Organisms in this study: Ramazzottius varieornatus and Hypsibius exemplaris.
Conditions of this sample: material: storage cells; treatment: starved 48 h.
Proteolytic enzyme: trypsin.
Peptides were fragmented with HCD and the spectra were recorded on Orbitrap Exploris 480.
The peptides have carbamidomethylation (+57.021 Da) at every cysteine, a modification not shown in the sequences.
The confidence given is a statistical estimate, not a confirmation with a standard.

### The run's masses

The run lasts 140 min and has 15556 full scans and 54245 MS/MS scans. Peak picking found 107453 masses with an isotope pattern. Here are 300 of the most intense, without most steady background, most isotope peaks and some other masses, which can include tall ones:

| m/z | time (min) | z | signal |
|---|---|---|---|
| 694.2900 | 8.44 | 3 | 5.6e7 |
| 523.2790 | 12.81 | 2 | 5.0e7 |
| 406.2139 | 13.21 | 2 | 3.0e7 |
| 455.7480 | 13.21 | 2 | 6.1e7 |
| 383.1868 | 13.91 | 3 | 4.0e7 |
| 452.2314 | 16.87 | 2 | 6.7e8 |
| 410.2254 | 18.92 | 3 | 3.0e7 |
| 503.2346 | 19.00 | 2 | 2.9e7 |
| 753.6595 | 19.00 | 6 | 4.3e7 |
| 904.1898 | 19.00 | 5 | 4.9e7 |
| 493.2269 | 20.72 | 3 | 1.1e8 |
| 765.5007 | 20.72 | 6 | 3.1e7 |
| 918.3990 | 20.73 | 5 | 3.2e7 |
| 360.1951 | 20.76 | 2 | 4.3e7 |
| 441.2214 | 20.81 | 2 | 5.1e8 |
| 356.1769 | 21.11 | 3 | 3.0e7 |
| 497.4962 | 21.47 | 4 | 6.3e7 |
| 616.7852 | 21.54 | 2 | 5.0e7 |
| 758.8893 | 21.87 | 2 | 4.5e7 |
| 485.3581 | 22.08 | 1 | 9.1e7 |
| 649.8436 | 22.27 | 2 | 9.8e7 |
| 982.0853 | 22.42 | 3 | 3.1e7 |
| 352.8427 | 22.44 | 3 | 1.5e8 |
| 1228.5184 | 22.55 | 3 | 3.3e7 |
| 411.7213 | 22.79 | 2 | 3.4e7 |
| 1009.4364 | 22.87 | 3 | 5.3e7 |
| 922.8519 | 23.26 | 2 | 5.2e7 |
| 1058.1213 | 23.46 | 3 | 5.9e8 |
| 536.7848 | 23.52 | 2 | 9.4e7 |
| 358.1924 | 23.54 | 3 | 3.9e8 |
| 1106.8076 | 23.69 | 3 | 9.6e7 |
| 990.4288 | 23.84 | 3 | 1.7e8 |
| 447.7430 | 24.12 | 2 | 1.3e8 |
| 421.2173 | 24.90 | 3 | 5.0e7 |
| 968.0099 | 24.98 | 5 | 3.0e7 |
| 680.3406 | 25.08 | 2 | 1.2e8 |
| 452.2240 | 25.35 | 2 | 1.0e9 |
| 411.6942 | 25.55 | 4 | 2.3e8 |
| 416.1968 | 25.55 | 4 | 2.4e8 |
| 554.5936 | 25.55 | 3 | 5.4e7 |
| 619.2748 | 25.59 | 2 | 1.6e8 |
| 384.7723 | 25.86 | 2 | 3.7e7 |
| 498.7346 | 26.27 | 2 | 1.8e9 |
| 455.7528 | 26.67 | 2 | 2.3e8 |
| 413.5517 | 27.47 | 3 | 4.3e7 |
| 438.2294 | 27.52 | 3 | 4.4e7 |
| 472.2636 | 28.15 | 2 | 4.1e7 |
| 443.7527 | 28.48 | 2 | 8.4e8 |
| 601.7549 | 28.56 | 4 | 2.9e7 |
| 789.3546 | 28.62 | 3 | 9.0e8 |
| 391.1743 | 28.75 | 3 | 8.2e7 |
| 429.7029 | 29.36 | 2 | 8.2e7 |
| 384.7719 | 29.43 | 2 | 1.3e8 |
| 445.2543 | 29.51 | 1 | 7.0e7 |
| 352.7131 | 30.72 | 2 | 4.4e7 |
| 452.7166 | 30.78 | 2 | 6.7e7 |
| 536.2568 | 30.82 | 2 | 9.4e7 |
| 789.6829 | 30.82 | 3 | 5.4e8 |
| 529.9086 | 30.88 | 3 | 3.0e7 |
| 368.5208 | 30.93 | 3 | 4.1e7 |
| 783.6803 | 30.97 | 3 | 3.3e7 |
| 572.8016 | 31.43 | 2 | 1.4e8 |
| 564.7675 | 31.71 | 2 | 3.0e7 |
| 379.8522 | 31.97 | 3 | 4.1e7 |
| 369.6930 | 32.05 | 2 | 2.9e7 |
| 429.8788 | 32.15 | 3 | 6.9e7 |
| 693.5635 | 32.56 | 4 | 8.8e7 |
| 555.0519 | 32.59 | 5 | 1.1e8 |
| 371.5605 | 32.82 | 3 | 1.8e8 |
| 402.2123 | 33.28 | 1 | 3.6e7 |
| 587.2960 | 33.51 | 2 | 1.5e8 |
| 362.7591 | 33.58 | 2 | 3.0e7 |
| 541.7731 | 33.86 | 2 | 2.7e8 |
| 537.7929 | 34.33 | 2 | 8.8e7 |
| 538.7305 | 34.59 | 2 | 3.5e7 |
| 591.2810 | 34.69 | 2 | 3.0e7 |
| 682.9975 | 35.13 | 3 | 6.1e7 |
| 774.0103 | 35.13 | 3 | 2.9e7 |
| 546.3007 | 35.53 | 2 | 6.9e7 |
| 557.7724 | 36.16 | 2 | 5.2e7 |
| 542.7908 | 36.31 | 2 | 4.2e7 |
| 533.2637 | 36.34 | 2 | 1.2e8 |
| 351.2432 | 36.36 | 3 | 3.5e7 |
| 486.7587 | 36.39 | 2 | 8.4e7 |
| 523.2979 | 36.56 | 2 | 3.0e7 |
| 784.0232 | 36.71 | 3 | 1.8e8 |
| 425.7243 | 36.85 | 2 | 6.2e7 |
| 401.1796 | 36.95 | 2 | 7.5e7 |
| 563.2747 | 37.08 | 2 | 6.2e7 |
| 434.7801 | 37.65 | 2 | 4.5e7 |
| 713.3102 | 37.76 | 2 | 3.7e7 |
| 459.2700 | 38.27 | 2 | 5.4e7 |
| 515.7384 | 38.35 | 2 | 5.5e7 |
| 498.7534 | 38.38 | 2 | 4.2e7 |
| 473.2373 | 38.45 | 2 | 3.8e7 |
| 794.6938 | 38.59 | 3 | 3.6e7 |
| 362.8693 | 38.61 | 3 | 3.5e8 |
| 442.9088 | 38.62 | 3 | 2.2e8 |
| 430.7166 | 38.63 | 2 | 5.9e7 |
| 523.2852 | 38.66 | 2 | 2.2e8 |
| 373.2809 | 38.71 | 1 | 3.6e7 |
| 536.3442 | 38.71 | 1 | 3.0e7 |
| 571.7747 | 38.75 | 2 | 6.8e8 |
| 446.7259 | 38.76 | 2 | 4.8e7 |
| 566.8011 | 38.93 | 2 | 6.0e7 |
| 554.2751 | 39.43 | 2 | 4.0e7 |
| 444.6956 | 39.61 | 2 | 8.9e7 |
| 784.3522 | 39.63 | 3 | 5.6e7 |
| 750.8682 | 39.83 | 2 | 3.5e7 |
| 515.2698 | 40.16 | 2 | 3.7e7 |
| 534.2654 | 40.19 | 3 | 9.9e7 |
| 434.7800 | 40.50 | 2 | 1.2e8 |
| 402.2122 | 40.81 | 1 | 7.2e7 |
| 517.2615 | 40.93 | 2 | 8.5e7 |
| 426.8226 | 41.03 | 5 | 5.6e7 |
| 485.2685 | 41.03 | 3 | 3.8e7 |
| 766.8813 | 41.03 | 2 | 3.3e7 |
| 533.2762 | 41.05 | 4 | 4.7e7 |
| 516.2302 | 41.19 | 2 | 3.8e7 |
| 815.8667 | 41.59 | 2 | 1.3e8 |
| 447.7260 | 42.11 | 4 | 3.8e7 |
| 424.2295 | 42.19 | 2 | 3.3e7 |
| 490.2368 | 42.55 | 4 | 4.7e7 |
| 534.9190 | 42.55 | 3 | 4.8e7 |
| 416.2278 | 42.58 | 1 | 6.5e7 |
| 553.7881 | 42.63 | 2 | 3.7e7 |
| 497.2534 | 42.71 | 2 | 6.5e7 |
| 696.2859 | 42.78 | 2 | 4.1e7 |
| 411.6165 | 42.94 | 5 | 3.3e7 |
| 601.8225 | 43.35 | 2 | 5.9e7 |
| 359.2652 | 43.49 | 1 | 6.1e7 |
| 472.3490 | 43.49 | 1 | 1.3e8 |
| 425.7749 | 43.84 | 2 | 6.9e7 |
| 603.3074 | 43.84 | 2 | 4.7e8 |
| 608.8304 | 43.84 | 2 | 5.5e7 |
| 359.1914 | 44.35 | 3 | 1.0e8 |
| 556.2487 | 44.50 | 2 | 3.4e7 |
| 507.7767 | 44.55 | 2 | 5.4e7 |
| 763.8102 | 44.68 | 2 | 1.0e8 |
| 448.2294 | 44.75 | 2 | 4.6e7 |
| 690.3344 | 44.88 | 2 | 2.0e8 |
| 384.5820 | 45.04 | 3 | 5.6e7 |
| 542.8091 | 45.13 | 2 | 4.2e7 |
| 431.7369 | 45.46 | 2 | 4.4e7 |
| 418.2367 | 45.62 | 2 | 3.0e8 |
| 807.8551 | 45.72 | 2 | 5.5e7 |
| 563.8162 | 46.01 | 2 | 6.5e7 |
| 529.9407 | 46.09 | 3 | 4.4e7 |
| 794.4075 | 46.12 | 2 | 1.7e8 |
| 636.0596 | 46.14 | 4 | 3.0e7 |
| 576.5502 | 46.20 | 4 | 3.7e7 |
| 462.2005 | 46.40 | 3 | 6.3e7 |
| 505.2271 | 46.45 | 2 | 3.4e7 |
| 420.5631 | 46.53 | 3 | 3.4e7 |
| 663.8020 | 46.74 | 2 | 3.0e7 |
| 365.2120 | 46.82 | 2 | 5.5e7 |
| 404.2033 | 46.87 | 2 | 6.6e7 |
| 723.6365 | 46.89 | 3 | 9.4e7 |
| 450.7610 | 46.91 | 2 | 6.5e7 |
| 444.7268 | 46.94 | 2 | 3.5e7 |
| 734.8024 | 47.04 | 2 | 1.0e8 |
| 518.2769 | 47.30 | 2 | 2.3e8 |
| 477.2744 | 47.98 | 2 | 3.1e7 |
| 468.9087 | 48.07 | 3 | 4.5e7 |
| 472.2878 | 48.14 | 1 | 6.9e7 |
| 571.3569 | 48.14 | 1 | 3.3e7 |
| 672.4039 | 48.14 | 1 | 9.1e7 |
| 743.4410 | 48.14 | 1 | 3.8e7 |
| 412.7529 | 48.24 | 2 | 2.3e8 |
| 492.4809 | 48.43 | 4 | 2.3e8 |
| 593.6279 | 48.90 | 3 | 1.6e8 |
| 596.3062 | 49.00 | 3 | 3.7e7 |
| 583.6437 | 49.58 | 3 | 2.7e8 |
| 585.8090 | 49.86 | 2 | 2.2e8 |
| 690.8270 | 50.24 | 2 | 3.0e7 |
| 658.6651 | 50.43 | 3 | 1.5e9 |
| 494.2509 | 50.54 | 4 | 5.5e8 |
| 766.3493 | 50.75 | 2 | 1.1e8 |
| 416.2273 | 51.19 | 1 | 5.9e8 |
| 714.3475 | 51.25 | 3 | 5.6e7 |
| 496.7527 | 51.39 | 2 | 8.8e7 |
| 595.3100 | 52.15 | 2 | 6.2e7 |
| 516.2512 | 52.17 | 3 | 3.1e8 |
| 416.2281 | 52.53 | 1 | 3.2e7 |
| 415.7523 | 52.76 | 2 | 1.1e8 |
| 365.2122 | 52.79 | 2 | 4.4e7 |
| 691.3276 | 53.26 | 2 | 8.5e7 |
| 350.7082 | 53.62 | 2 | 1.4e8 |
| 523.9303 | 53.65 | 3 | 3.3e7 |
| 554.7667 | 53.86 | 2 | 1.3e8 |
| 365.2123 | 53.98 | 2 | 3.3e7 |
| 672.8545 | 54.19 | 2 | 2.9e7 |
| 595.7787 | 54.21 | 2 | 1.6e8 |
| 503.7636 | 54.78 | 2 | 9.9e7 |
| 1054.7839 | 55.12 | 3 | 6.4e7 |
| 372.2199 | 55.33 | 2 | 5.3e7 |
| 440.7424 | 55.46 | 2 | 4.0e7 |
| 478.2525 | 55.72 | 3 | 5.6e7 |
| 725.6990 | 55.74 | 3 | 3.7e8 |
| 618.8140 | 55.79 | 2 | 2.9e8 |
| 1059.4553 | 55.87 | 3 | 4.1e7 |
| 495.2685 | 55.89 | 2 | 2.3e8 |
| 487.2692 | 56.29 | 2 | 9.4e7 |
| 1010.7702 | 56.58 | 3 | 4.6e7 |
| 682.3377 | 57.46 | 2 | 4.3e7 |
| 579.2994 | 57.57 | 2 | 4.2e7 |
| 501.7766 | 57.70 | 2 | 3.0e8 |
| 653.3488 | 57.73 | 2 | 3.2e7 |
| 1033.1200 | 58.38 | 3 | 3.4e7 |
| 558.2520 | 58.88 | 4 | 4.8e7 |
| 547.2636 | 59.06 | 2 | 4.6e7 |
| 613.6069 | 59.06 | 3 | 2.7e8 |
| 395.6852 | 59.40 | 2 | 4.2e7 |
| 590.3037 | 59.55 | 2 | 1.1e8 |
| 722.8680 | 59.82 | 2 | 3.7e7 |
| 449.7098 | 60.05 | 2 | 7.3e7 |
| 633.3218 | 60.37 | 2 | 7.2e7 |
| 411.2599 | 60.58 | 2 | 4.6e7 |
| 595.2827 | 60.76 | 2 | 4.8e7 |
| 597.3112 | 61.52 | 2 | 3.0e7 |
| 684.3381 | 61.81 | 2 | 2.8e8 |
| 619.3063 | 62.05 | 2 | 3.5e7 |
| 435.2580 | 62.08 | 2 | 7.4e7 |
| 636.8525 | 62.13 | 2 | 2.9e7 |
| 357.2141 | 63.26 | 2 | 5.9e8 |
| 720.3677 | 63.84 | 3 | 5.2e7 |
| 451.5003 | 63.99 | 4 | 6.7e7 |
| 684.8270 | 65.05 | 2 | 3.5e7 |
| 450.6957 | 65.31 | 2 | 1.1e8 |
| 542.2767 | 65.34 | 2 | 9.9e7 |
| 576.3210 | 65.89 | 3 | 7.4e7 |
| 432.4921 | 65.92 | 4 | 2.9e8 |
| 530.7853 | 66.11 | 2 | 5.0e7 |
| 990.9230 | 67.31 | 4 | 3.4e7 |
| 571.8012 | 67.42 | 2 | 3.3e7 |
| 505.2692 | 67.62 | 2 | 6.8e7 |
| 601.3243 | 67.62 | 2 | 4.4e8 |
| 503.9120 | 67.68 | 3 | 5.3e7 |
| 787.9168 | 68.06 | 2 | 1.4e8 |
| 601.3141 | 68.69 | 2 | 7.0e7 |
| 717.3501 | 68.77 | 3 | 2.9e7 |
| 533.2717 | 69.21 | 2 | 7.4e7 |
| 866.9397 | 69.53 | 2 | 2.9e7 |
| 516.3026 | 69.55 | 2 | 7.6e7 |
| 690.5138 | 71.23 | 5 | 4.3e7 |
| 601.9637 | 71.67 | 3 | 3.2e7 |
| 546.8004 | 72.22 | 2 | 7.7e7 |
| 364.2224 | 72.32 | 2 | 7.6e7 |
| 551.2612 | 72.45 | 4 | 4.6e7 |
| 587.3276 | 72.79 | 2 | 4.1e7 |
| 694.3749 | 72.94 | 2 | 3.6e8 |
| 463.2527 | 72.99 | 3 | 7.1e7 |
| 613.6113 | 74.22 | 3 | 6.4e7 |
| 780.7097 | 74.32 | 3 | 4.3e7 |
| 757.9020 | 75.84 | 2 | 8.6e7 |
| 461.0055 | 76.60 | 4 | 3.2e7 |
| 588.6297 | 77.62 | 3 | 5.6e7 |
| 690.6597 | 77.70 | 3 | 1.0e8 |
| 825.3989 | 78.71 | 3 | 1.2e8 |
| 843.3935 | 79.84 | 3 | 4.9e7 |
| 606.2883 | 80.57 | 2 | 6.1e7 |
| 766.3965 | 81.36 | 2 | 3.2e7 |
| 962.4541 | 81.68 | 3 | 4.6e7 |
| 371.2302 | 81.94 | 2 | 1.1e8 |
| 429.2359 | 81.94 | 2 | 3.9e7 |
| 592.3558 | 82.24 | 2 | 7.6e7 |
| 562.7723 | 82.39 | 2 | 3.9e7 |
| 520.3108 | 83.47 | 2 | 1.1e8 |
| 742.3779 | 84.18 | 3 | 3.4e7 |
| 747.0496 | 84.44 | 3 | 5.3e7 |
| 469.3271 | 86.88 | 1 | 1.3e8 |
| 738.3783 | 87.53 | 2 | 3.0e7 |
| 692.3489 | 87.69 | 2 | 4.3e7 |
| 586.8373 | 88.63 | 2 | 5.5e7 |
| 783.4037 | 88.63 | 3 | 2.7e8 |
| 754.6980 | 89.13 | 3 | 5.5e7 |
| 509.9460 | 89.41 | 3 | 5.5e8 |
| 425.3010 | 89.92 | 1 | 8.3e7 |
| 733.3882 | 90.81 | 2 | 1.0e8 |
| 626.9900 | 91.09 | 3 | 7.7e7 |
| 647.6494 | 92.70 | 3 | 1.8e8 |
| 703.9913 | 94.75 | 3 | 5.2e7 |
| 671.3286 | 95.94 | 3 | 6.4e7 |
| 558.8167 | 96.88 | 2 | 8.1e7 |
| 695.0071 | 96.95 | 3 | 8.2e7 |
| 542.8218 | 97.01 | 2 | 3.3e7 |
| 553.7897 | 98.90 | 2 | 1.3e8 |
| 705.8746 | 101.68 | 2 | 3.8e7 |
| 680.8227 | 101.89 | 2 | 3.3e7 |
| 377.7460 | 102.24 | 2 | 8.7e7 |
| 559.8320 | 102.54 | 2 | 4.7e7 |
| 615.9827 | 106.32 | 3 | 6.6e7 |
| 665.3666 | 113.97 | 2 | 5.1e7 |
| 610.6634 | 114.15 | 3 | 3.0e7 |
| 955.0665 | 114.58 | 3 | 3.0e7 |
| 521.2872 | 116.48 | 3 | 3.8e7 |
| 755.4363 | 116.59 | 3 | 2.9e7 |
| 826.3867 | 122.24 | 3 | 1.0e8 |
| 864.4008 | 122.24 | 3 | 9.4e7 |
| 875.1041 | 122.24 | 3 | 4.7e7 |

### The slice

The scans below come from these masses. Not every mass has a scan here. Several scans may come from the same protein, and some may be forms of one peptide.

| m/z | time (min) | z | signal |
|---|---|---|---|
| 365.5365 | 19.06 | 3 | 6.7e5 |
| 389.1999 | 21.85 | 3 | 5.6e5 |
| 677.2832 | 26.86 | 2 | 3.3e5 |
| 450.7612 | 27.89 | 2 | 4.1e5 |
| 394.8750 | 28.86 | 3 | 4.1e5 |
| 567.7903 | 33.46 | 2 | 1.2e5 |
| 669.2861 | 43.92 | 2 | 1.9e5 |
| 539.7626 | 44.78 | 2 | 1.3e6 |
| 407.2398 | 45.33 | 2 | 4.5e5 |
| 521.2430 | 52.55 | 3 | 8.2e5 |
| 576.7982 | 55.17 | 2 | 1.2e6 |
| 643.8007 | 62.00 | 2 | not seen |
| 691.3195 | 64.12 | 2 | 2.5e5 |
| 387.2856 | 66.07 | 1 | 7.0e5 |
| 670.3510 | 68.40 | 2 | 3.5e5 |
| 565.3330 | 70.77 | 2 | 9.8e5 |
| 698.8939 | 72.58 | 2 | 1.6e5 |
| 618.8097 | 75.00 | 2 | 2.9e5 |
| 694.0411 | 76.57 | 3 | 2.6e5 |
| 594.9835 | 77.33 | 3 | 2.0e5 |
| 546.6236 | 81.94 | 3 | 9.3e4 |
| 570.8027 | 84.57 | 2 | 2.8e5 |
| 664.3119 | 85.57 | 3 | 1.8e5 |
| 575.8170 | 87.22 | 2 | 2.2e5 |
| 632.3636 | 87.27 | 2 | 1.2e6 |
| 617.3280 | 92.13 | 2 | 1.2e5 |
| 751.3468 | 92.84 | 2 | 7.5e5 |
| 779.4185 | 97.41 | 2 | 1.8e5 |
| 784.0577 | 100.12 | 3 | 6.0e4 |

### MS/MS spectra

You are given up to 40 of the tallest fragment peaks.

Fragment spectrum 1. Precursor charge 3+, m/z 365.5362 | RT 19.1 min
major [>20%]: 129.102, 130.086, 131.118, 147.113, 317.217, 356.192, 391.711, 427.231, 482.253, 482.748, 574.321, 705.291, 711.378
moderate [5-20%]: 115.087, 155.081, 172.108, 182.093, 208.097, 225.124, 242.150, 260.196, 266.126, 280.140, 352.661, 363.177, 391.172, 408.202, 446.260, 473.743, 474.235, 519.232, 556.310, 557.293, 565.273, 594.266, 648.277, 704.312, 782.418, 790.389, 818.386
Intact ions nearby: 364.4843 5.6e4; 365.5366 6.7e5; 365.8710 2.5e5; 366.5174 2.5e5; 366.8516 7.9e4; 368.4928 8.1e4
Peak assignments: y1 +K 147.113, y2 +L 260.196, y3 +G 317.217, y4 +E 446.260, y5 +Q 574.321, y6 +H 711.378, y6++ 356.192, y7 +A 782.418, y7++ 391.711, y8++ +A 427.231, b2 +LQ 242.150, y1-H2O 129.102, y1-NH3 130.086, y5-H2O 556.310, y5-NH3 557.293, y9-H2O++ 482.253, y9-NH3++ 482.748, b2-NH3 225.124, b8-NH3 818.386, int. HQ 266.126, int. AAH 280.140, int. QAAH 408.202
Candidate: LQAAHQEGLK (very high)
Protein: T-complex protein 1 subunit theta (RvY_14380-1, A0A1D1VR29)

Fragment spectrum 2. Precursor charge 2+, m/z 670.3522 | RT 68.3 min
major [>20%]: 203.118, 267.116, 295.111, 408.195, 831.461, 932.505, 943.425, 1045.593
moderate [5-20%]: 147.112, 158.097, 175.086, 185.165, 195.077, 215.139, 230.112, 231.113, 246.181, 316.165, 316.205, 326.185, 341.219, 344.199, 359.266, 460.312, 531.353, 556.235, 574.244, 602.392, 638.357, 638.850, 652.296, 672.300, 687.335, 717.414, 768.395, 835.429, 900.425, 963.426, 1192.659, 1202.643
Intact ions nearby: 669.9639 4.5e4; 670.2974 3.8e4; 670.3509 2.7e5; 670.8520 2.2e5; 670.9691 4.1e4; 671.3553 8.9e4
Peak assignments: y1 +K 147.112, y2 +V 246.181, y3 +I 359.266, y4 +T 460.312, y5 +A 531.353, y6 +A 602.392, y7 +D 717.414, y8 +N 831.461, y9 +T 932.505, y10 +I 1045.593, y11 +F 1192.659, b2 +M[Oxidation]F 295.111, b3 +I 408.195, b2-CH4SO 231.113, b3-CH4SO 344.199, b9-H2O 963.426, a2 267.116, int. IT 215.139
Candidate: M[Oxidation]FITNDAATIVK (very high)
Protein: T-complex protein 1 subunit theta (RvY_14380-1, A0A1D1VR29)

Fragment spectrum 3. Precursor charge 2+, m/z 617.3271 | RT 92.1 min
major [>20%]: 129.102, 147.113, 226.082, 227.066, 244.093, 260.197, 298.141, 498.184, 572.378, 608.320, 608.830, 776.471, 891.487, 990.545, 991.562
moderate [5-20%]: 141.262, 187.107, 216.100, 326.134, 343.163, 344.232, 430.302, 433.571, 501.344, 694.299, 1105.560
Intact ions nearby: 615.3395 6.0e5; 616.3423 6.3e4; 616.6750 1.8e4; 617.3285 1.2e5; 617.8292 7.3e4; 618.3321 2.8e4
Peak assignments: y1 +K 147.113, y2 +L 260.197, y4 +GL 430.302, y5 +A 501.344, y6 +A 572.378, y8 +GF 776.471, y9 +D 891.487, y10 +V 990.545, b2 +QD 244.093, b3 +V 343.163, y1-H2O 129.102, b2-H2O 226.082, b2-NH3 227.066, b3-NH3 326.134, b5-NH3 498.184, a2 216.100, parent-H2O++ 608.320
Candidate: QDVDGFAAGLLK (very high)
Protein: Medium-chain acyl-CoA ligase ACSF2, mitochondrial (RvY_12907-1, A0A1D1VTM7)

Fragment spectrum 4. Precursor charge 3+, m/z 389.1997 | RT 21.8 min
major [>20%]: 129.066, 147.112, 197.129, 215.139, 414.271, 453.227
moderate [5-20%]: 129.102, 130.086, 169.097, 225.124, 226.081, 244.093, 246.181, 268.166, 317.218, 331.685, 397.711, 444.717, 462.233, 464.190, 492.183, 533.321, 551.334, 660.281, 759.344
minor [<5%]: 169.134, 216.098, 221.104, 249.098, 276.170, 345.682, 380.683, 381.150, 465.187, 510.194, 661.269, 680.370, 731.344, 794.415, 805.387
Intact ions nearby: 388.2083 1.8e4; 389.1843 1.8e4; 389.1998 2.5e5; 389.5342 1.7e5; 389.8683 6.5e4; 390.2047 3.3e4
Peak assignments: y1 +K 147.112, y2 +V 246.181, y3 +A 317.218, y4 +P 414.271, y5 +H 551.334, y5++ 276.170, y6 +E 680.370, y7 +N 794.415, y7++ 397.711, y8++ +E 462.233, y1-H2O 129.102, y1-NH3 130.086, y6-H2O++ 331.685, y8-H2O++ 453.227, b2-H2O 225.124, a2 215.139, int. PA 169.097, int. EN-CO 216.098, int. EN-H2O 226.081, int. EN 244.093, int. PAV 268.166, int. NEH 381.150, int. ENEH 510.194
Candidate: EIENEHPAVK (low); ELENEHPAVK (very low)
Protein: T-complex protein 1 subunit theta (RvY_14380-1, A0A1D1VR29)

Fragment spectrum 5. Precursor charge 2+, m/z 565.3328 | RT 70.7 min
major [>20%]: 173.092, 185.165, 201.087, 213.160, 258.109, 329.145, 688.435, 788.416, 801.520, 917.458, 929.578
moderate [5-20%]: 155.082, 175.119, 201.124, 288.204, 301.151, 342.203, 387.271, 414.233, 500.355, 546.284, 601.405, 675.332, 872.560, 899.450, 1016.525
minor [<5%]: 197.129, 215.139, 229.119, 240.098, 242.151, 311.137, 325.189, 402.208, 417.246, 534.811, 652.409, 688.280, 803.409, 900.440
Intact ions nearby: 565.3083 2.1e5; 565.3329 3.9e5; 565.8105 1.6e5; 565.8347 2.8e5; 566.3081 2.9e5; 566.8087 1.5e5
Peak assignments: y1 +R 175.119, y2 +L 288.204, y3 +V 387.271, y4 +I 500.355, y5 +T 601.405, y6 +S 688.435, y7 +I 801.520, y8 +A 872.560, y9 +G 929.578, b2 +AE 201.087, b3 +G 258.109, b4 +A 329.145, b3-H2O 240.098, b4-H2O 311.137, a2 173.092, a4 301.151, int. IV-CO 185.165, int. TI-H2O 197.129, int. IS 201.124, int. IV 213.160, int. TI 215.139, int. GAI 242.151
Candidate: AEGAISTIVLR (very high)
Protein: T-complex protein 1 subunit theta (RvY_14380-1, A0A1D1VR29)

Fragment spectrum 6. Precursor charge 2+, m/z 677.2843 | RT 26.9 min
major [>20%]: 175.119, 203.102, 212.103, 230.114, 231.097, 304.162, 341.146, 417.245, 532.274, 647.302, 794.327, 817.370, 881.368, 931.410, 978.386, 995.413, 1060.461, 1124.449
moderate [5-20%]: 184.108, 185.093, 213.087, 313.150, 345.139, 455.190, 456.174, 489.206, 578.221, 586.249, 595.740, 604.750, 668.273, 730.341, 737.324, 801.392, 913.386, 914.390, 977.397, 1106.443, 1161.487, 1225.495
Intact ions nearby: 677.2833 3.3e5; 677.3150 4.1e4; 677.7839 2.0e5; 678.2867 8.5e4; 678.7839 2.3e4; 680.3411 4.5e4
Peak assignments: y1 +R 175.119, y2 +E 304.162, y3 +I 417.245, y4 +D 532.274, y5 +D 647.302, y6 +M[Oxidation] 794.327, y7 +S 881.368, y8 +N 995.413, y9 +E 1124.449, y10 +T 1225.495, b3 +GAT 230.114, y6-CH4SO 730.341, y7-CH4SO 817.370, y8-CH4SO 931.410, y8-H2O 977.397, y8-NH3 978.386, y8-H2O++ 489.206, y9-CH4SO 1060.461, y9-H2O 1106.443, y10-NH3++ 604.750, b3-H2O 212.103, b4-H2O 341.146, b5-H2O 455.190, b5-NH3 456.174, parent-H2O++ 668.273, int. TE-CO 203.102, int. TE-H2O 213.087, int. TE 231.097, int. TEN 345.139
Candidate: GATENSM[Oxidation]DDIER (very high)
Protein: T-complex protein 1 subunit theta (RvY_14380-1, A0A1D1VR29)

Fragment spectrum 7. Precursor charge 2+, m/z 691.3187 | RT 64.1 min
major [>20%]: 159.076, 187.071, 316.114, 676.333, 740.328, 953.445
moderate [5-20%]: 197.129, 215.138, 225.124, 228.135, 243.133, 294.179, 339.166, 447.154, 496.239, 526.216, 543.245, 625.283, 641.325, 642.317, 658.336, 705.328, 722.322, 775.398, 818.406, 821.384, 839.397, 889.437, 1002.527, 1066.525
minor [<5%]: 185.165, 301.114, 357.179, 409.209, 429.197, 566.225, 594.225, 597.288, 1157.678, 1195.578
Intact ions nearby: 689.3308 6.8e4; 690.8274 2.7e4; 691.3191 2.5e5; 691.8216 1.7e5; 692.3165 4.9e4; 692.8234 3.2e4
Peak assignments: y2 +FK 294.179, y3 +D 409.209, y4 +S 496.239, y6 +PM[Oxidation] 740.328, y7 +V 839.397, y8 +N 953.445, y9 +L 1066.525, y10 +E 1195.578, b2 +GE 187.071, b3 +E 316.114, b4 +L 429.197, b5 +N 543.245, b6 +V 642.317, y6-CH4SO 676.333, y7-CH4SO 775.398, y7-H2O 821.384, y8-CH4SO 889.437, y9-CH4SO 1002.527, b5-NH3 526.216, b6-NH3 625.283, a2 159.076, int. VP 197.129, int. EL-CO 215.138, int. EL-H2O 225.124, int. LN 228.135, int. EL 243.133, int. ELN-H2O 339.166, int. ELN 357.179, int. PM[Oxidation]SD 447.154, int. PM[Oxidation]SDF 594.225
Candidate: GEELNVPM[Oxidation]SDFK (very high)
Protein: Fe2OG dioxygenase domain-containing protein (RvY_14073, A0A1D1VRT1)

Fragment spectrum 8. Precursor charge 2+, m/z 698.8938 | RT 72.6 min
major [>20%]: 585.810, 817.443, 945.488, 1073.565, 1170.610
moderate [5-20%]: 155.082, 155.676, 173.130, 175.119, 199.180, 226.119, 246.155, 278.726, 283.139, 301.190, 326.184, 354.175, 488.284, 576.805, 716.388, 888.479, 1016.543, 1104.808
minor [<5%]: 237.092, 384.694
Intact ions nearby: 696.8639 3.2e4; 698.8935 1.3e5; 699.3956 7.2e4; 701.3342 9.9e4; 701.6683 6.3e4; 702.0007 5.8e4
Peak assignments: y1 +R 175.119, y2 +A 246.155, y4 +EL 488.284, y6 +EV 716.388, y7 +T 817.443, y8 +A 888.479, y9 +G 945.488, y10 +A 1016.543, y11 +G 1073.565, y12 +P 1170.610, y12++ 585.810, y12-H2O++ 576.805, a2 199.180, int. PG 155.082, int. PGA 226.119, int. PGAG 283.139, int. PGAGA 354.175
Candidate: LLPGAGATEVELAR (very high)
Protein: T-complex protein 1 subunit theta (RvY_14380-1, A0A1D1VR29)

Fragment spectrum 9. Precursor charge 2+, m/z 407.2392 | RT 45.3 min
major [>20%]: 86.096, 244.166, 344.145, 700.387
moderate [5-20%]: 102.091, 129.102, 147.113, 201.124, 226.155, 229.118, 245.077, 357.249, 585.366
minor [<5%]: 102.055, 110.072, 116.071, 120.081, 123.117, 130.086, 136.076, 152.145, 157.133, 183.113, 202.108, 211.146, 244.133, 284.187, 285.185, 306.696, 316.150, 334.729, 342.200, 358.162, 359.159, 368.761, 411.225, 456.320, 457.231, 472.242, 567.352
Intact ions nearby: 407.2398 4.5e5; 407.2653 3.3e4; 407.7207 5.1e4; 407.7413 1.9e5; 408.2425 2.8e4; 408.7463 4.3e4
Peak assignments: y1 +K 147.113, y2 +P 244.166, y3 +I 357.249, y4 +V 456.320, y5 +E 585.366, y6 +D 700.387, b2 +ID 229.118, b3 +E 358.162, b4 +V 457.231, y1-H2O 129.102, y1-NH3 130.086, y2-H2O 226.155, y5-H2O 567.352, a2 201.124, int. IP 211.146, int. DE 245.077, int. EVI 342.200, int. DEV 344.145, immonium L/I 86.096, immonium E 102.055
Candidate: IDEVIPK (very high)
Protein: DUF1264 domain-containing protein (RvY_11360-1, A0A1D1VFU1)

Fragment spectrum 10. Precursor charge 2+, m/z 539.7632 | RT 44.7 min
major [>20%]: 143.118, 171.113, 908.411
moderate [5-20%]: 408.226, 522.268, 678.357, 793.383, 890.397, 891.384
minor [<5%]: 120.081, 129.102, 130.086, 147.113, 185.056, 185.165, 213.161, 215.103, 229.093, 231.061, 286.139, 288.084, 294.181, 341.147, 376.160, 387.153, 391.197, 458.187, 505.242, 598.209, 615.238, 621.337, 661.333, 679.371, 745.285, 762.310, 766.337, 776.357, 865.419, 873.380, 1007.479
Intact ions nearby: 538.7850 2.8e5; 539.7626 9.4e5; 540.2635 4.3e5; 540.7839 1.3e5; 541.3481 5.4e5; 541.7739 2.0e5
Peak assignments: y1 +K 147.113, y2 +F 294.181, y3 +N 408.226, y4 +N 522.268, y5 +V 621.337, y6 +G 678.357, y7 +D 793.383, y8 +D 908.411, y9 +V 1007.479, b2 +AV 171.113, b3 +D 286.139, b5 +DG 458.187, y1-H2O 129.102, y1-NH3 130.086, y3-NH3 391.197, y4-NH3 505.242, y6-NH3 661.333, y7-NH3 776.357, y8-H2O 890.397, y8-NH3 891.384, a2 143.118, int. VD 215.103, int. NN 229.093, int. DD 231.061, int. DDG 288.084, int. NNF 376.160, int. VDDG 387.153, immonium F 120.081
Candidate: AVDDGVNNFK (very high)
Protein: T-complex protein 1 subunit theta (RvY_14380-1, A0A1D1VR29)

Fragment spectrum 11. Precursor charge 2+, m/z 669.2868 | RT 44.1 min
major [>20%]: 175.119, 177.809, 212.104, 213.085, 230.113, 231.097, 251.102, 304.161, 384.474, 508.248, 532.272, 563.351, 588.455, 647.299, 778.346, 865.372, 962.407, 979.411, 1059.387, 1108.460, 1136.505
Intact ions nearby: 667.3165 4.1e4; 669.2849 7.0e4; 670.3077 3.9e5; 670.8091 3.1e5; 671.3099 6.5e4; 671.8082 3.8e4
Against scan 6, the neutral mass is about 16.00 Da lighter. The peaks in common include scan 6's b3, y1, y2, y4 and y5. Moved by the same mass: that scan's y6 to 778.346, y7 to 865.372, y8 to 979.411, y9 to 1108.460.
Peak assignments: y1 +R 175.119, y2 +E 304.161, y4 +DI 532.272, y5 +D 647.299, y6 +M 778.346, y7 +S 865.372, y8 +N 979.411, y9 +E 1108.460, b3 +GAT 230.113, b3-H2O 212.104, int. TE-H2O 213.085, int. TE 231.097
Candidate: GATENSMDDIER (very high)
Protein: T-complex protein 1 subunit theta (RvY_14380-1, A0A1D1VR29)

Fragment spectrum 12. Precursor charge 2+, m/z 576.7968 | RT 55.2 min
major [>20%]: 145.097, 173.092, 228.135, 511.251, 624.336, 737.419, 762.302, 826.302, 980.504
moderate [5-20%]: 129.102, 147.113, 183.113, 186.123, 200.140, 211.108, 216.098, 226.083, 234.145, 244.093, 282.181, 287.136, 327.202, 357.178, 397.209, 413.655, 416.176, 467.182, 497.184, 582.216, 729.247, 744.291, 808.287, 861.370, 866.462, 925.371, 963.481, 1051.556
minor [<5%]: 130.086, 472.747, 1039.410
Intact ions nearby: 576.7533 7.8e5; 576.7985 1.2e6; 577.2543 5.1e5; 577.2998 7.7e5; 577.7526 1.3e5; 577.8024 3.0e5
Peak assignments: y1 +K 147.113, y2 +S 234.145, y3 +Y 397.209, y4 +N 511.251, y5 +L 624.336, y6 +L 737.419, y7 +E 866.462, y8 +N 980.504, b2 +TA 173.092, b3 +N 287.136, b4 +E 416.176, y1-H2O 129.102, y1-NH3 130.086, y8-NH3 963.481, a2 145.097, int. LN-CO 200.140, int. NE-CO 216.098, int. NE-H2O 226.083, int. LN 228.135, int. NE 244.093, int. NEL 357.178
Candidate: TANELLNYSK (very high)
Protein: T-complex protein 1 subunit theta (RvY_14380-1, A0A1D1VR29)

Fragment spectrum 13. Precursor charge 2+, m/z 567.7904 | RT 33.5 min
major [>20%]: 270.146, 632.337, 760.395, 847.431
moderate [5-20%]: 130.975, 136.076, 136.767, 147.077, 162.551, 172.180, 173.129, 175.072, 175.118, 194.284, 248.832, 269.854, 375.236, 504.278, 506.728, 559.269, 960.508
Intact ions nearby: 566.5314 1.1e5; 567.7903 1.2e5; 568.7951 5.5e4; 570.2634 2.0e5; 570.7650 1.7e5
Peak assignments: y1 +R 175.118, y3 +SI 375.236, y4 +E 504.278, y5 +Q 632.337, y6 +Q 760.395, y7 +S 847.431, y8 +L 960.508, b2 +SS 175.072, b3-H2O 270.146, a2 147.077
Candidate: SSLSQQESIR (very high)
Protein: Medium-chain acyl-CoA ligase ACSF2, mitochondrial (RvY_12907-1, A0A1D1VTM7)

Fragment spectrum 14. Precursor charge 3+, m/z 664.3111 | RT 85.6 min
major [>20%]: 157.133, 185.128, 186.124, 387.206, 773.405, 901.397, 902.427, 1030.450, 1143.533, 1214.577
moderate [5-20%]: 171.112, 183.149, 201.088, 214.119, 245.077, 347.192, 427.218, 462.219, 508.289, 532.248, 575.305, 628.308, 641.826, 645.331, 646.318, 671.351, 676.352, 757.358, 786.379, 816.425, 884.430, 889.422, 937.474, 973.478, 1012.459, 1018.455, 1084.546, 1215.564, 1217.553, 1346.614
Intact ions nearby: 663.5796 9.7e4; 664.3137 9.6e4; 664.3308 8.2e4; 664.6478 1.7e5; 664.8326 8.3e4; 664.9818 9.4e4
Peak assignments: y3 +AEK 347.192, y4 +D 462.219, y5 +I 575.305, y6 +T 676.352, y7 +P 773.405, y7++ 387.206, y9 +AE 973.478, y11 +DE 1217.553, y12 +E 1346.614, b2 +NV 214.119, b5 +GFN 532.248, b6 +I 645.331, b8 +ED 889.422, b9 +E 1018.455, y8-H2O 884.430, b6-NH3 628.308, b7-NH3 757.358, a2 186.124, int. EA 201.088, int. ED 245.077, int. PTID 427.218
Candidate: NVGFNIEDEAEPTIDAEK (very high)
Protein: T-complex protein 1 subunit theta (RvY_14380-1, A0A1D1VR29)

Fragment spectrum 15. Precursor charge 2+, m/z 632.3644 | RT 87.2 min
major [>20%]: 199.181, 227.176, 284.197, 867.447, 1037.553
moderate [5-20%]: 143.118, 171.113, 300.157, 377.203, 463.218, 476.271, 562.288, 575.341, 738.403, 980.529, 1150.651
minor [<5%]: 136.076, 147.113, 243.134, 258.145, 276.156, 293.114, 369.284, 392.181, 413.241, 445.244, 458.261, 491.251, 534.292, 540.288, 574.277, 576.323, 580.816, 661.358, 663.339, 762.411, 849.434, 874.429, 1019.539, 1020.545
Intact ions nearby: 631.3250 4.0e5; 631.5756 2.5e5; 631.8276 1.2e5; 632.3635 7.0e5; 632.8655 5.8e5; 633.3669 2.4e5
Peak assignments: y1 +K 147.113, y2 +E 276.156, y3 +T 377.203, y4 +V 476.271, y5 +V 575.341, y6 +Y 738.403, y7 +E 867.447, y8 +I 980.529, y9 +G 1037.553, b2 +LI 227.176, b3 +G 284.197, y2-H2O 258.145, y4-H2O 458.261, y7-H2O 849.434, y9-H2O 1019.539, a2 199.181, int. IG-CO 143.118, int. IG 171.113, int. IE 243.134, int. EY 293.114, int. GIE 300.157, int. EYV 392.181, int. IGIE 413.241, int. GIEY 463.218, int. EYVV 491.251, immonium Y 136.076, y9-H2O isotope 1020.545
Candidate: LIGIEYVVTEK (very high)
Protein: DUF1264 domain-containing protein (RvY_11360-1, A0A1D1VFU1)

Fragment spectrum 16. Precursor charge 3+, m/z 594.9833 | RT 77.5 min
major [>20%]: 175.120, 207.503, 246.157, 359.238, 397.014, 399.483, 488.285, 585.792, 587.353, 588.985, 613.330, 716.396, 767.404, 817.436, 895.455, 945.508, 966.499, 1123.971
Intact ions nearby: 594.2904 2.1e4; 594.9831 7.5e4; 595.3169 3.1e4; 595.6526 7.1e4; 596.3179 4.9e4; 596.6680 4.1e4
Against scan 8, the neutral mass is about 386.16 Da heavier. The peaks in common include scan 8's y1, y2, y4, y6, y7 and y9.
Peak assignments: y1 +R 175.120, y2 +A 246.157, y3 +L 359.238, y4 +E 488.285, y5 +V 587.353, y6 +E 716.396, y7 +T 817.436, y9 +GA 945.508, b5 613.330, b7 +PG 767.404, b9 +AG 895.455, b10 +A 966.499, parent-H2O+++ 588.985
Candidate: DDRLLPGAGATEVELAR (very high)
Protein: T-complex protein 1 subunit theta (RvY_14380-1, A0A1D1VR29)

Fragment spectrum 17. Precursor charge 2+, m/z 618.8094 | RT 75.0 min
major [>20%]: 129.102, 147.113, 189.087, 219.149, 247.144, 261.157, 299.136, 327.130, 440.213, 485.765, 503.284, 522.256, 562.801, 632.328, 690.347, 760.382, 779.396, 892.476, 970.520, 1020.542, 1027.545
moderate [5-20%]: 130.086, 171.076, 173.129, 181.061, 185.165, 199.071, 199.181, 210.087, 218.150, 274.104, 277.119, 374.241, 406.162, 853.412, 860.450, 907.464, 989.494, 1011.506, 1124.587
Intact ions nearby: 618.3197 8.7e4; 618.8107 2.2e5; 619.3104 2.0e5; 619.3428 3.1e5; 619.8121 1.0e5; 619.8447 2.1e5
Peak assignments: y1 +K 147.113, y2 +N 261.157, y3 +L 374.241, y4 +E 503.284, y5 +E 632.328, y6 +F 779.396, y7 +L 892.476, y9 +GA 1020.542, b3 +ESG 274.104, y1-H2O 129.102, y1-NH3 130.086, b2-H2O 199.071, b4-H2O 327.130, b5-H2O 440.213, a2 189.087, int. FE 277.119, int. FEE 406.162
Candidate: ESGALFEELNK (very high)
Protein: Uncharacterized protein (RvY_05576-1, A0A1D1V273)

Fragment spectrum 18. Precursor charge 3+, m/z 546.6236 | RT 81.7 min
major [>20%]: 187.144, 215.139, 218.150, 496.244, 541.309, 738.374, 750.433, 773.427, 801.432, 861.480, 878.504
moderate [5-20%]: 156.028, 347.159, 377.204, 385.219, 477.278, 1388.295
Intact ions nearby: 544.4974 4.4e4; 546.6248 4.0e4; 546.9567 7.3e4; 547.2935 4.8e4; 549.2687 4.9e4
Peak assignments: y2 +AK 218.150, y4 +YD 496.244, y6 +EL 738.374, b3 +RLD 385.219, b5 +VG 541.309, b7 +PY 801.432
Candidate: RLDVGPYVELYDAK (high)
Protein: Uncharacterized protein (RvY_05576-1, A0A1D1V273)

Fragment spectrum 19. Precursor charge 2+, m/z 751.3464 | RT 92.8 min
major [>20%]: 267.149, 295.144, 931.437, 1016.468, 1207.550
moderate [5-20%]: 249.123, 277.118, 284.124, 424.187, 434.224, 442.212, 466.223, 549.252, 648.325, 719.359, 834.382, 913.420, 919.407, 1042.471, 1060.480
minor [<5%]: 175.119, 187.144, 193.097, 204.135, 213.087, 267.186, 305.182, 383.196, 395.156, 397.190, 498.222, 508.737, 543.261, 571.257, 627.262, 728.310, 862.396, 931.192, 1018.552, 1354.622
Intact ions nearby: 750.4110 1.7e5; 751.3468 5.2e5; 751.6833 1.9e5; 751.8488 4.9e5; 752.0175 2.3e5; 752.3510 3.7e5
Peak assignments: y2 +GK 204.135, y3 +T 305.182, y4 +E 434.224, y5 +D 549.252, y6 +V 648.325, y7 +A 719.359, y8 +D 834.382, y9 +P 931.437, y9++ 466.223, y10 +E 1060.480, y11 +F 1207.550, y12 +F 1354.622, b2 +FF 295.144, b3 +F 442.212, b4 +E 571.257, y9-H2O 913.420, y10-H2O 1042.471, a2 267.149, a4 543.261, int. PD 213.087, int. FE-CO 249.123, int. FE 277.118, int. PDA 284.124, int. PDAV 383.196, int. FFE 424.187, int. PDAVD 498.222, int. PDAVDE 627.262
Candidate: FFFEPDAVDETGK (very high)
Protein: Fe2OG dioxygenase domain-containing protein (RvY_14073, A0A1D1VRT1)

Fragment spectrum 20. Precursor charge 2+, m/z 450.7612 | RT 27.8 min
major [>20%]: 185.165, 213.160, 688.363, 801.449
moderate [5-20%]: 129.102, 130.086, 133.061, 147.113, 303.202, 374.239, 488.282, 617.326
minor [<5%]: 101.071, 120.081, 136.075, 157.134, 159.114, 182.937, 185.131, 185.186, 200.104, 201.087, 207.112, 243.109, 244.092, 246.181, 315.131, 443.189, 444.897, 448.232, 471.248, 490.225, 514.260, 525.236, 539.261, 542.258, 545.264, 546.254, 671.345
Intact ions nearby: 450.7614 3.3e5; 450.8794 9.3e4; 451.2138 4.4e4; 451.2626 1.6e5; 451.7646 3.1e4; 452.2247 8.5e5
Peak assignments: y1 +K 147.113, y2 +V 246.181, y3 +G 303.202, y4 +A 374.239, y5 +N 488.282, y6 +E 617.326, y7 +A 688.363, y8 +L 801.449, b2 +VL 213.160, y1-H2O 129.102, y1-NH3 130.086, y7-NH3 671.345, a2 185.165, int. AE 201.087, int. NAG 243.109, int. EN 244.092, int. AEN 315.131
Candidate: VLAENAGVK (very high)
Protein: T-complex protein 1 subunit theta (RvY_14380-1, A0A1D1VR29)

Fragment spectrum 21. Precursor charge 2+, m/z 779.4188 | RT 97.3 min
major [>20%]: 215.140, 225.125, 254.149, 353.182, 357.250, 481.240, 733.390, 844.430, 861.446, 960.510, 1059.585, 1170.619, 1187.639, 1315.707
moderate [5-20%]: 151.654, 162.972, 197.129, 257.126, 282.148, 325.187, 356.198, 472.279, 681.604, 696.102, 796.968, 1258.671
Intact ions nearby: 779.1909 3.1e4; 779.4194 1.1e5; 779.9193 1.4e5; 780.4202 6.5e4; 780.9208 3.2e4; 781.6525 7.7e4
Peak assignments: y3 +PLK 357.250, y4 +D 472.279, y6 +NF 733.390, y7 +Q 861.446, y8 +V 960.510, y9 +V 1059.585, y10 +Q 1187.639, y11 +A 1258.671, y12 +G 1315.707, y7-NH3 844.430, y10-NH3 1170.619, b2-H2O 225.125, b3-H2O 282.148, b4-H2O 353.182, b5-H2O 481.240, a2 215.140, int. GAQ 257.126
Candidate: ELGAQVVQNFDPLK (very high)
Protein: DUF1264 domain-containing protein (RvY_11360-1, A0A1D1VFU1)

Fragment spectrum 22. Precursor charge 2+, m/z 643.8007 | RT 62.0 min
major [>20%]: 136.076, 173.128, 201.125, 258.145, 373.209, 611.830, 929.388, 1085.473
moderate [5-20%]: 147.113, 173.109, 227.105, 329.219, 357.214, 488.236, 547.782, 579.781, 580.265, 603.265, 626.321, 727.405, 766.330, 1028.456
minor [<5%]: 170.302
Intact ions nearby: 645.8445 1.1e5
Peak assignments: y1 +K 147.113, y3 +PE 373.209, y4 +D 488.236, y5 +D 603.265, y6 +Y 766.330, y7 +Y 929.388, y8 +V 1028.456, y9 +G 1085.473, b2 +SL 201.125, b3 +G 258.145, b4 +V 357.214, a2 173.128, a4 329.219, int. PE 227.105, immonium Y 136.076
Candidate: SLGVYYDDPEK selected as M+1 (very high)
Protein: Uncharacterized protein (RvY_05576-1, A0A1D1V273)

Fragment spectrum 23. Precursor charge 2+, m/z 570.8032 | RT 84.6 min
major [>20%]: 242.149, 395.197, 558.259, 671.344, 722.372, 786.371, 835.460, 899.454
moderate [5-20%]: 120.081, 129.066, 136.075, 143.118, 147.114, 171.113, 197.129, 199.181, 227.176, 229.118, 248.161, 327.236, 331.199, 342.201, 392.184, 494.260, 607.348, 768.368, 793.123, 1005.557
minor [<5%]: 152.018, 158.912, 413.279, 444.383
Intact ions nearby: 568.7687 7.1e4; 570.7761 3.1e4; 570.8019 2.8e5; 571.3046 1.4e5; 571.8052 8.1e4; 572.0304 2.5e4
Peak assignments: y1 +K 147.114, y2 +T 248.161, y3 +M[Oxidation] 395.197, y4 +Y 558.259, y5 +L 671.344, y6 +D 786.371, y7 +L 899.454, b2 +AG 129.066, b3 +I 242.149, y3-CH4SO 331.199, y4-CH4SO 494.260, y5-CH4SO 607.348, y6-CH4SO 722.372, y6-H2O 768.368, y7-CH4SO 835.460, y9-CH4SO 1005.557, int. GI-CO 143.118, int. GI 171.113, int. IL-CO 199.181, int. IL 227.176, int. LD 229.118, int. ILD 342.201, int. DLY 392.184, immonium Y 136.075
Candidate: AGILDLYM[Oxidation]TK (very high)
Protein: T-complex protein 1 subunit theta (RvY_14380-1, A0A1D1VR29)

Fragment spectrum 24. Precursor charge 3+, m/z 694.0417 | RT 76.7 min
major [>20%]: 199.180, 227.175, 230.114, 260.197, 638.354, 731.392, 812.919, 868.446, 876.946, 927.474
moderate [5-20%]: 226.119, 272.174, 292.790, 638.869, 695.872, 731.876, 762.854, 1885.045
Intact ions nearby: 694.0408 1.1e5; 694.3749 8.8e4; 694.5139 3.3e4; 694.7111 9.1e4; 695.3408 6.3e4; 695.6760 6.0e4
Peak assignments: y2 +IK 260.197, y11++ 638.354, y12++ +D 695.872, y13++ +A 731.392, y14++ +Y 812.919, y15++ +Q 876.946, y16++ +T 927.474, b2 +LL 227.175, y15-NH3++ 868.446, a2 199.180, int. TQ 230.114
Candidate: LLTQYADTRPGLEQYAIK (high)
Protein: T-complex protein 1 subunit theta (RvY_14380-1, A0A1D1VR29)

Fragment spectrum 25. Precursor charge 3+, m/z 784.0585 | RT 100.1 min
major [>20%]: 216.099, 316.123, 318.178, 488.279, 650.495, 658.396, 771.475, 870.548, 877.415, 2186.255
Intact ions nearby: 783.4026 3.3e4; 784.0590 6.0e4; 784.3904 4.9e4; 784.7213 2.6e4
Peak assignments: y3 +NGK 318.178, y5 +GI 488.279, y7 +GL 658.396, y8 +L 771.475, y9 +V 870.548, b2 +SQ 216.099, int. SNN 316.123
Candidate: SQSINDDYEISNNVLGLGINGK (high)
Protein: non-specific serine/threonine protein kinase (RvY_05590-1, A0A1D1V160)

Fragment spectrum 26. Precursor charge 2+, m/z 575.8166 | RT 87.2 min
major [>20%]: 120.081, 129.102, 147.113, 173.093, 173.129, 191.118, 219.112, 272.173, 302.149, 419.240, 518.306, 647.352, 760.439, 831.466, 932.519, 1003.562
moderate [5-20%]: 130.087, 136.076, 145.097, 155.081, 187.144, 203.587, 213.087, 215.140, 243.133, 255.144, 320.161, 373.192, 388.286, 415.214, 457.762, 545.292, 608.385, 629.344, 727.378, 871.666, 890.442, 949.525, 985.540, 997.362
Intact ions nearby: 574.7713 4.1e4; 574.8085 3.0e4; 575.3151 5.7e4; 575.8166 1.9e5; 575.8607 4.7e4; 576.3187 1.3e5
Peak assignments: y2 +PR 272.173, y3 +F 419.240, y4 +V 518.306, y5 +E 647.352, y6 +L 760.439, y7 +A 831.466, y8 +T 932.519, y9 +A 1003.562, b2 +FA 219.112, b3 +T 320.161, y2-NH3 255.144, y5-H2O 629.344, y8-H2O++ 457.762, y9-H2O 985.540, b3-H2O 302.149, b4-H2O 373.192, a2 191.118, int. AT-CO 145.097, int. AT-H2O 155.081, int. AT 173.093, int. LE-CO 215.140, int. LE 243.133, immonium F 120.081
Candidate: FATALEVFPR (very high)
Protein: T-complex protein 1 subunit theta (RvY_14380-1, A0A1D1VR29)

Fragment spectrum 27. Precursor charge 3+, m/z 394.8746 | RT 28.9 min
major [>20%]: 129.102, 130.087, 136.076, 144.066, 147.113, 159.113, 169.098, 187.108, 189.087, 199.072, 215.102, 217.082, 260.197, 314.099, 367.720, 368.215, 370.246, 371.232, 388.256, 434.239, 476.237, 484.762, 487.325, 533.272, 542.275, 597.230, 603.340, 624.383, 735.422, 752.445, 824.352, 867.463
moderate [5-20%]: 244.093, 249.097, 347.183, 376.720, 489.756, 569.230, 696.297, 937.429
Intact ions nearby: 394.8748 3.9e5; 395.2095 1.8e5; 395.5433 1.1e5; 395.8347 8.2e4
Peak assignments: y1 +K 147.113, y2 +L 260.197, y3 +Q 388.256, y4 +V 487.325, y5 +H 624.383, y6 +Q 752.445, y6++ 376.720, y7 +D 867.463, y7++ 434.239, y8++ +T 484.762, y9++ +D 542.275, b2 +VD 215.102, b6 696.297, y1-H2O 129.102, y1-NH3 130.087, y3-H2O 370.246, y3-NH3 371.232, y6-NH3 735.422, y6-NH3++ 368.215, y9-H2O++ 533.272, a2 187.108, int. DT-CO 189.087, int. DT-H2O 199.072, int. DT 217.082, int. DQ 244.093
Candidate: VDTDQHVQLK (very high)
Protein: non-specific serine/threonine protein kinase (RvY_05590-1, A0A1D1V160)

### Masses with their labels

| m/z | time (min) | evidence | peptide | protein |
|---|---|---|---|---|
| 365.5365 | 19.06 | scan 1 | LQAAHQEGLK | T-complex protein 1 subunit theta (A0A1D1VR29) |
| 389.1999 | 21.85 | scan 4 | EIENEHPAVK (I or L uncertain) | T-complex protein 1 subunit theta (A0A1D1VR29) |
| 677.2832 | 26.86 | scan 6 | GATENSM[Oxidation]DDIER | T-complex protein 1 subunit theta (A0A1D1VR29) |
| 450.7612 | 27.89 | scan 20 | VLAENAGVK | T-complex protein 1 subunit theta (A0A1D1VR29) |
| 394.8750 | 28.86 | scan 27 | VDTDQHVQLK | non-specific serine/threonine protein kinase (A0A1D1V160) |
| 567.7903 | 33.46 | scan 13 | SSLSQQESIR | Medium-chain acyl-CoA ligase ACSF2, mitochondrial (A0A1D1VTM7) |
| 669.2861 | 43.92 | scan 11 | GATENSMDDIER | T-complex protein 1 subunit theta (A0A1D1VR29) |
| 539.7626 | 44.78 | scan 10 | AVDDGVNNFK | T-complex protein 1 subunit theta (A0A1D1VR29) |
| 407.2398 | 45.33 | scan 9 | IDEVIPK | DUF1264 domain-containing protein (A0A1D1VFU1) |
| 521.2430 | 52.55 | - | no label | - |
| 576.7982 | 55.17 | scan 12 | TANELLNYSK | T-complex protein 1 subunit theta (A0A1D1VR29) |
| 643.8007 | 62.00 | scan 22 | SLGVYYDDPEK selected as M+1 | Uncharacterized protein (A0A1D1V273) |
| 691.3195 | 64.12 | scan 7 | GEELNVPM[Oxidation]SDFK | Fe2OG dioxygenase domain-containing protein (A0A1D1VRT1) |
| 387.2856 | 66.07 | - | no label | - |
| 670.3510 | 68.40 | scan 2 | M[Oxidation]FITNDAATIVK | T-complex protein 1 subunit theta (A0A1D1VR29) |
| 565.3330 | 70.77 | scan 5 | AEGAISTIVLR | T-complex protein 1 subunit theta (A0A1D1VR29) |
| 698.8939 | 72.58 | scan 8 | LLPGAGATEVELAR | T-complex protein 1 subunit theta (A0A1D1VR29) |
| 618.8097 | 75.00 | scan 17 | ESGALFEELNK | Uncharacterized protein (A0A1D1V273) |
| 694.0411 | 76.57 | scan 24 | LLTQYADTRPGLEQYAIK | T-complex protein 1 subunit theta (A0A1D1VR29) |
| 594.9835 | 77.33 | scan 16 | DDRLLPGAGATEVELAR | T-complex protein 1 subunit theta (A0A1D1VR29) |
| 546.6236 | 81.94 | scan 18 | RLDVGPYVELYDAK | Uncharacterized protein (A0A1D1V273) |
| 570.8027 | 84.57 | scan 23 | AGILDLYM[Oxidation]TK | T-complex protein 1 subunit theta (A0A1D1VR29) |
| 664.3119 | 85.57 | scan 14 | NVGFNIEDEAEPTIDAEK | T-complex protein 1 subunit theta (A0A1D1VR29) |
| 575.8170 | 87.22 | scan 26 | FATALEVFPR | T-complex protein 1 subunit theta (A0A1D1VR29) |
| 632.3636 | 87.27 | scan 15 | LIGIEYVVTEK | DUF1264 domain-containing protein (A0A1D1VFU1) |
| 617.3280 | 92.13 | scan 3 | QDVDGFAAGLLK | Medium-chain acyl-CoA ligase ACSF2, mitochondrial (A0A1D1VTM7) |
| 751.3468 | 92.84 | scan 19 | FFFEPDAVDETGK | Fe2OG dioxygenase domain-containing protein (A0A1D1VRT1) |
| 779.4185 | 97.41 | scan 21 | ELGAQVVQNFDPLK | DUF1264 domain-containing protein (A0A1D1VFU1) |
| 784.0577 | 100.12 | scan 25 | SQSINDDYEISNNVLGLGINGK | non-specific serine/threonine protein kinase (A0A1D1V160) |

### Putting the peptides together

- Scans 1, 2, 4, 5, 6, 8, 10, 11, 12, 14, 16, 20, 23, 24 and 26: 14 peptides of T-complex protein 1 subunit theta (RvY_14380-1, A0A1D1VR29). These scans cover residues 63-84, 262-271, 369-401, 406-440, 442-460 and 468-505 of its 546 residues.
- Scans 3 and 13: 2 peptides of Medium-chain acyl-CoA ligase ACSF2, mitochondrial (RvY_12907-1, A0A1D1VTM7). These scans cover residues 26-35 and 89-100 of its 600 residues.
- Scans 7 and 19: 2 peptides of Fe2OG dioxygenase domain-containing protein (RvY_14073, A0A1D1VRT1). These scans cover residues 75-87 and 214-225 of its 292 residues.
- Scans 9, 15 and 21: 3 peptides of DUF1264 domain-containing protein (RvY_11360-1, A0A1D1VFU1). These scans cover residues 27-40, 88-98 and 227-233 of its 236 residues.
- Scans 17, 18 and 22: 3 peptides of Uncharacterized protein (RvY_05576-1, A0A1D1V273). These scans cover residues 88-98, 105-115 and 198-211 of its 271 residues.
- Scans 25 and 27: 2 peptides of non-specific serine/threonine protein kinase (RvY_05590-1, A0A1D1V160). These scans cover residues 71-92 and 380-389 of its 410 residues.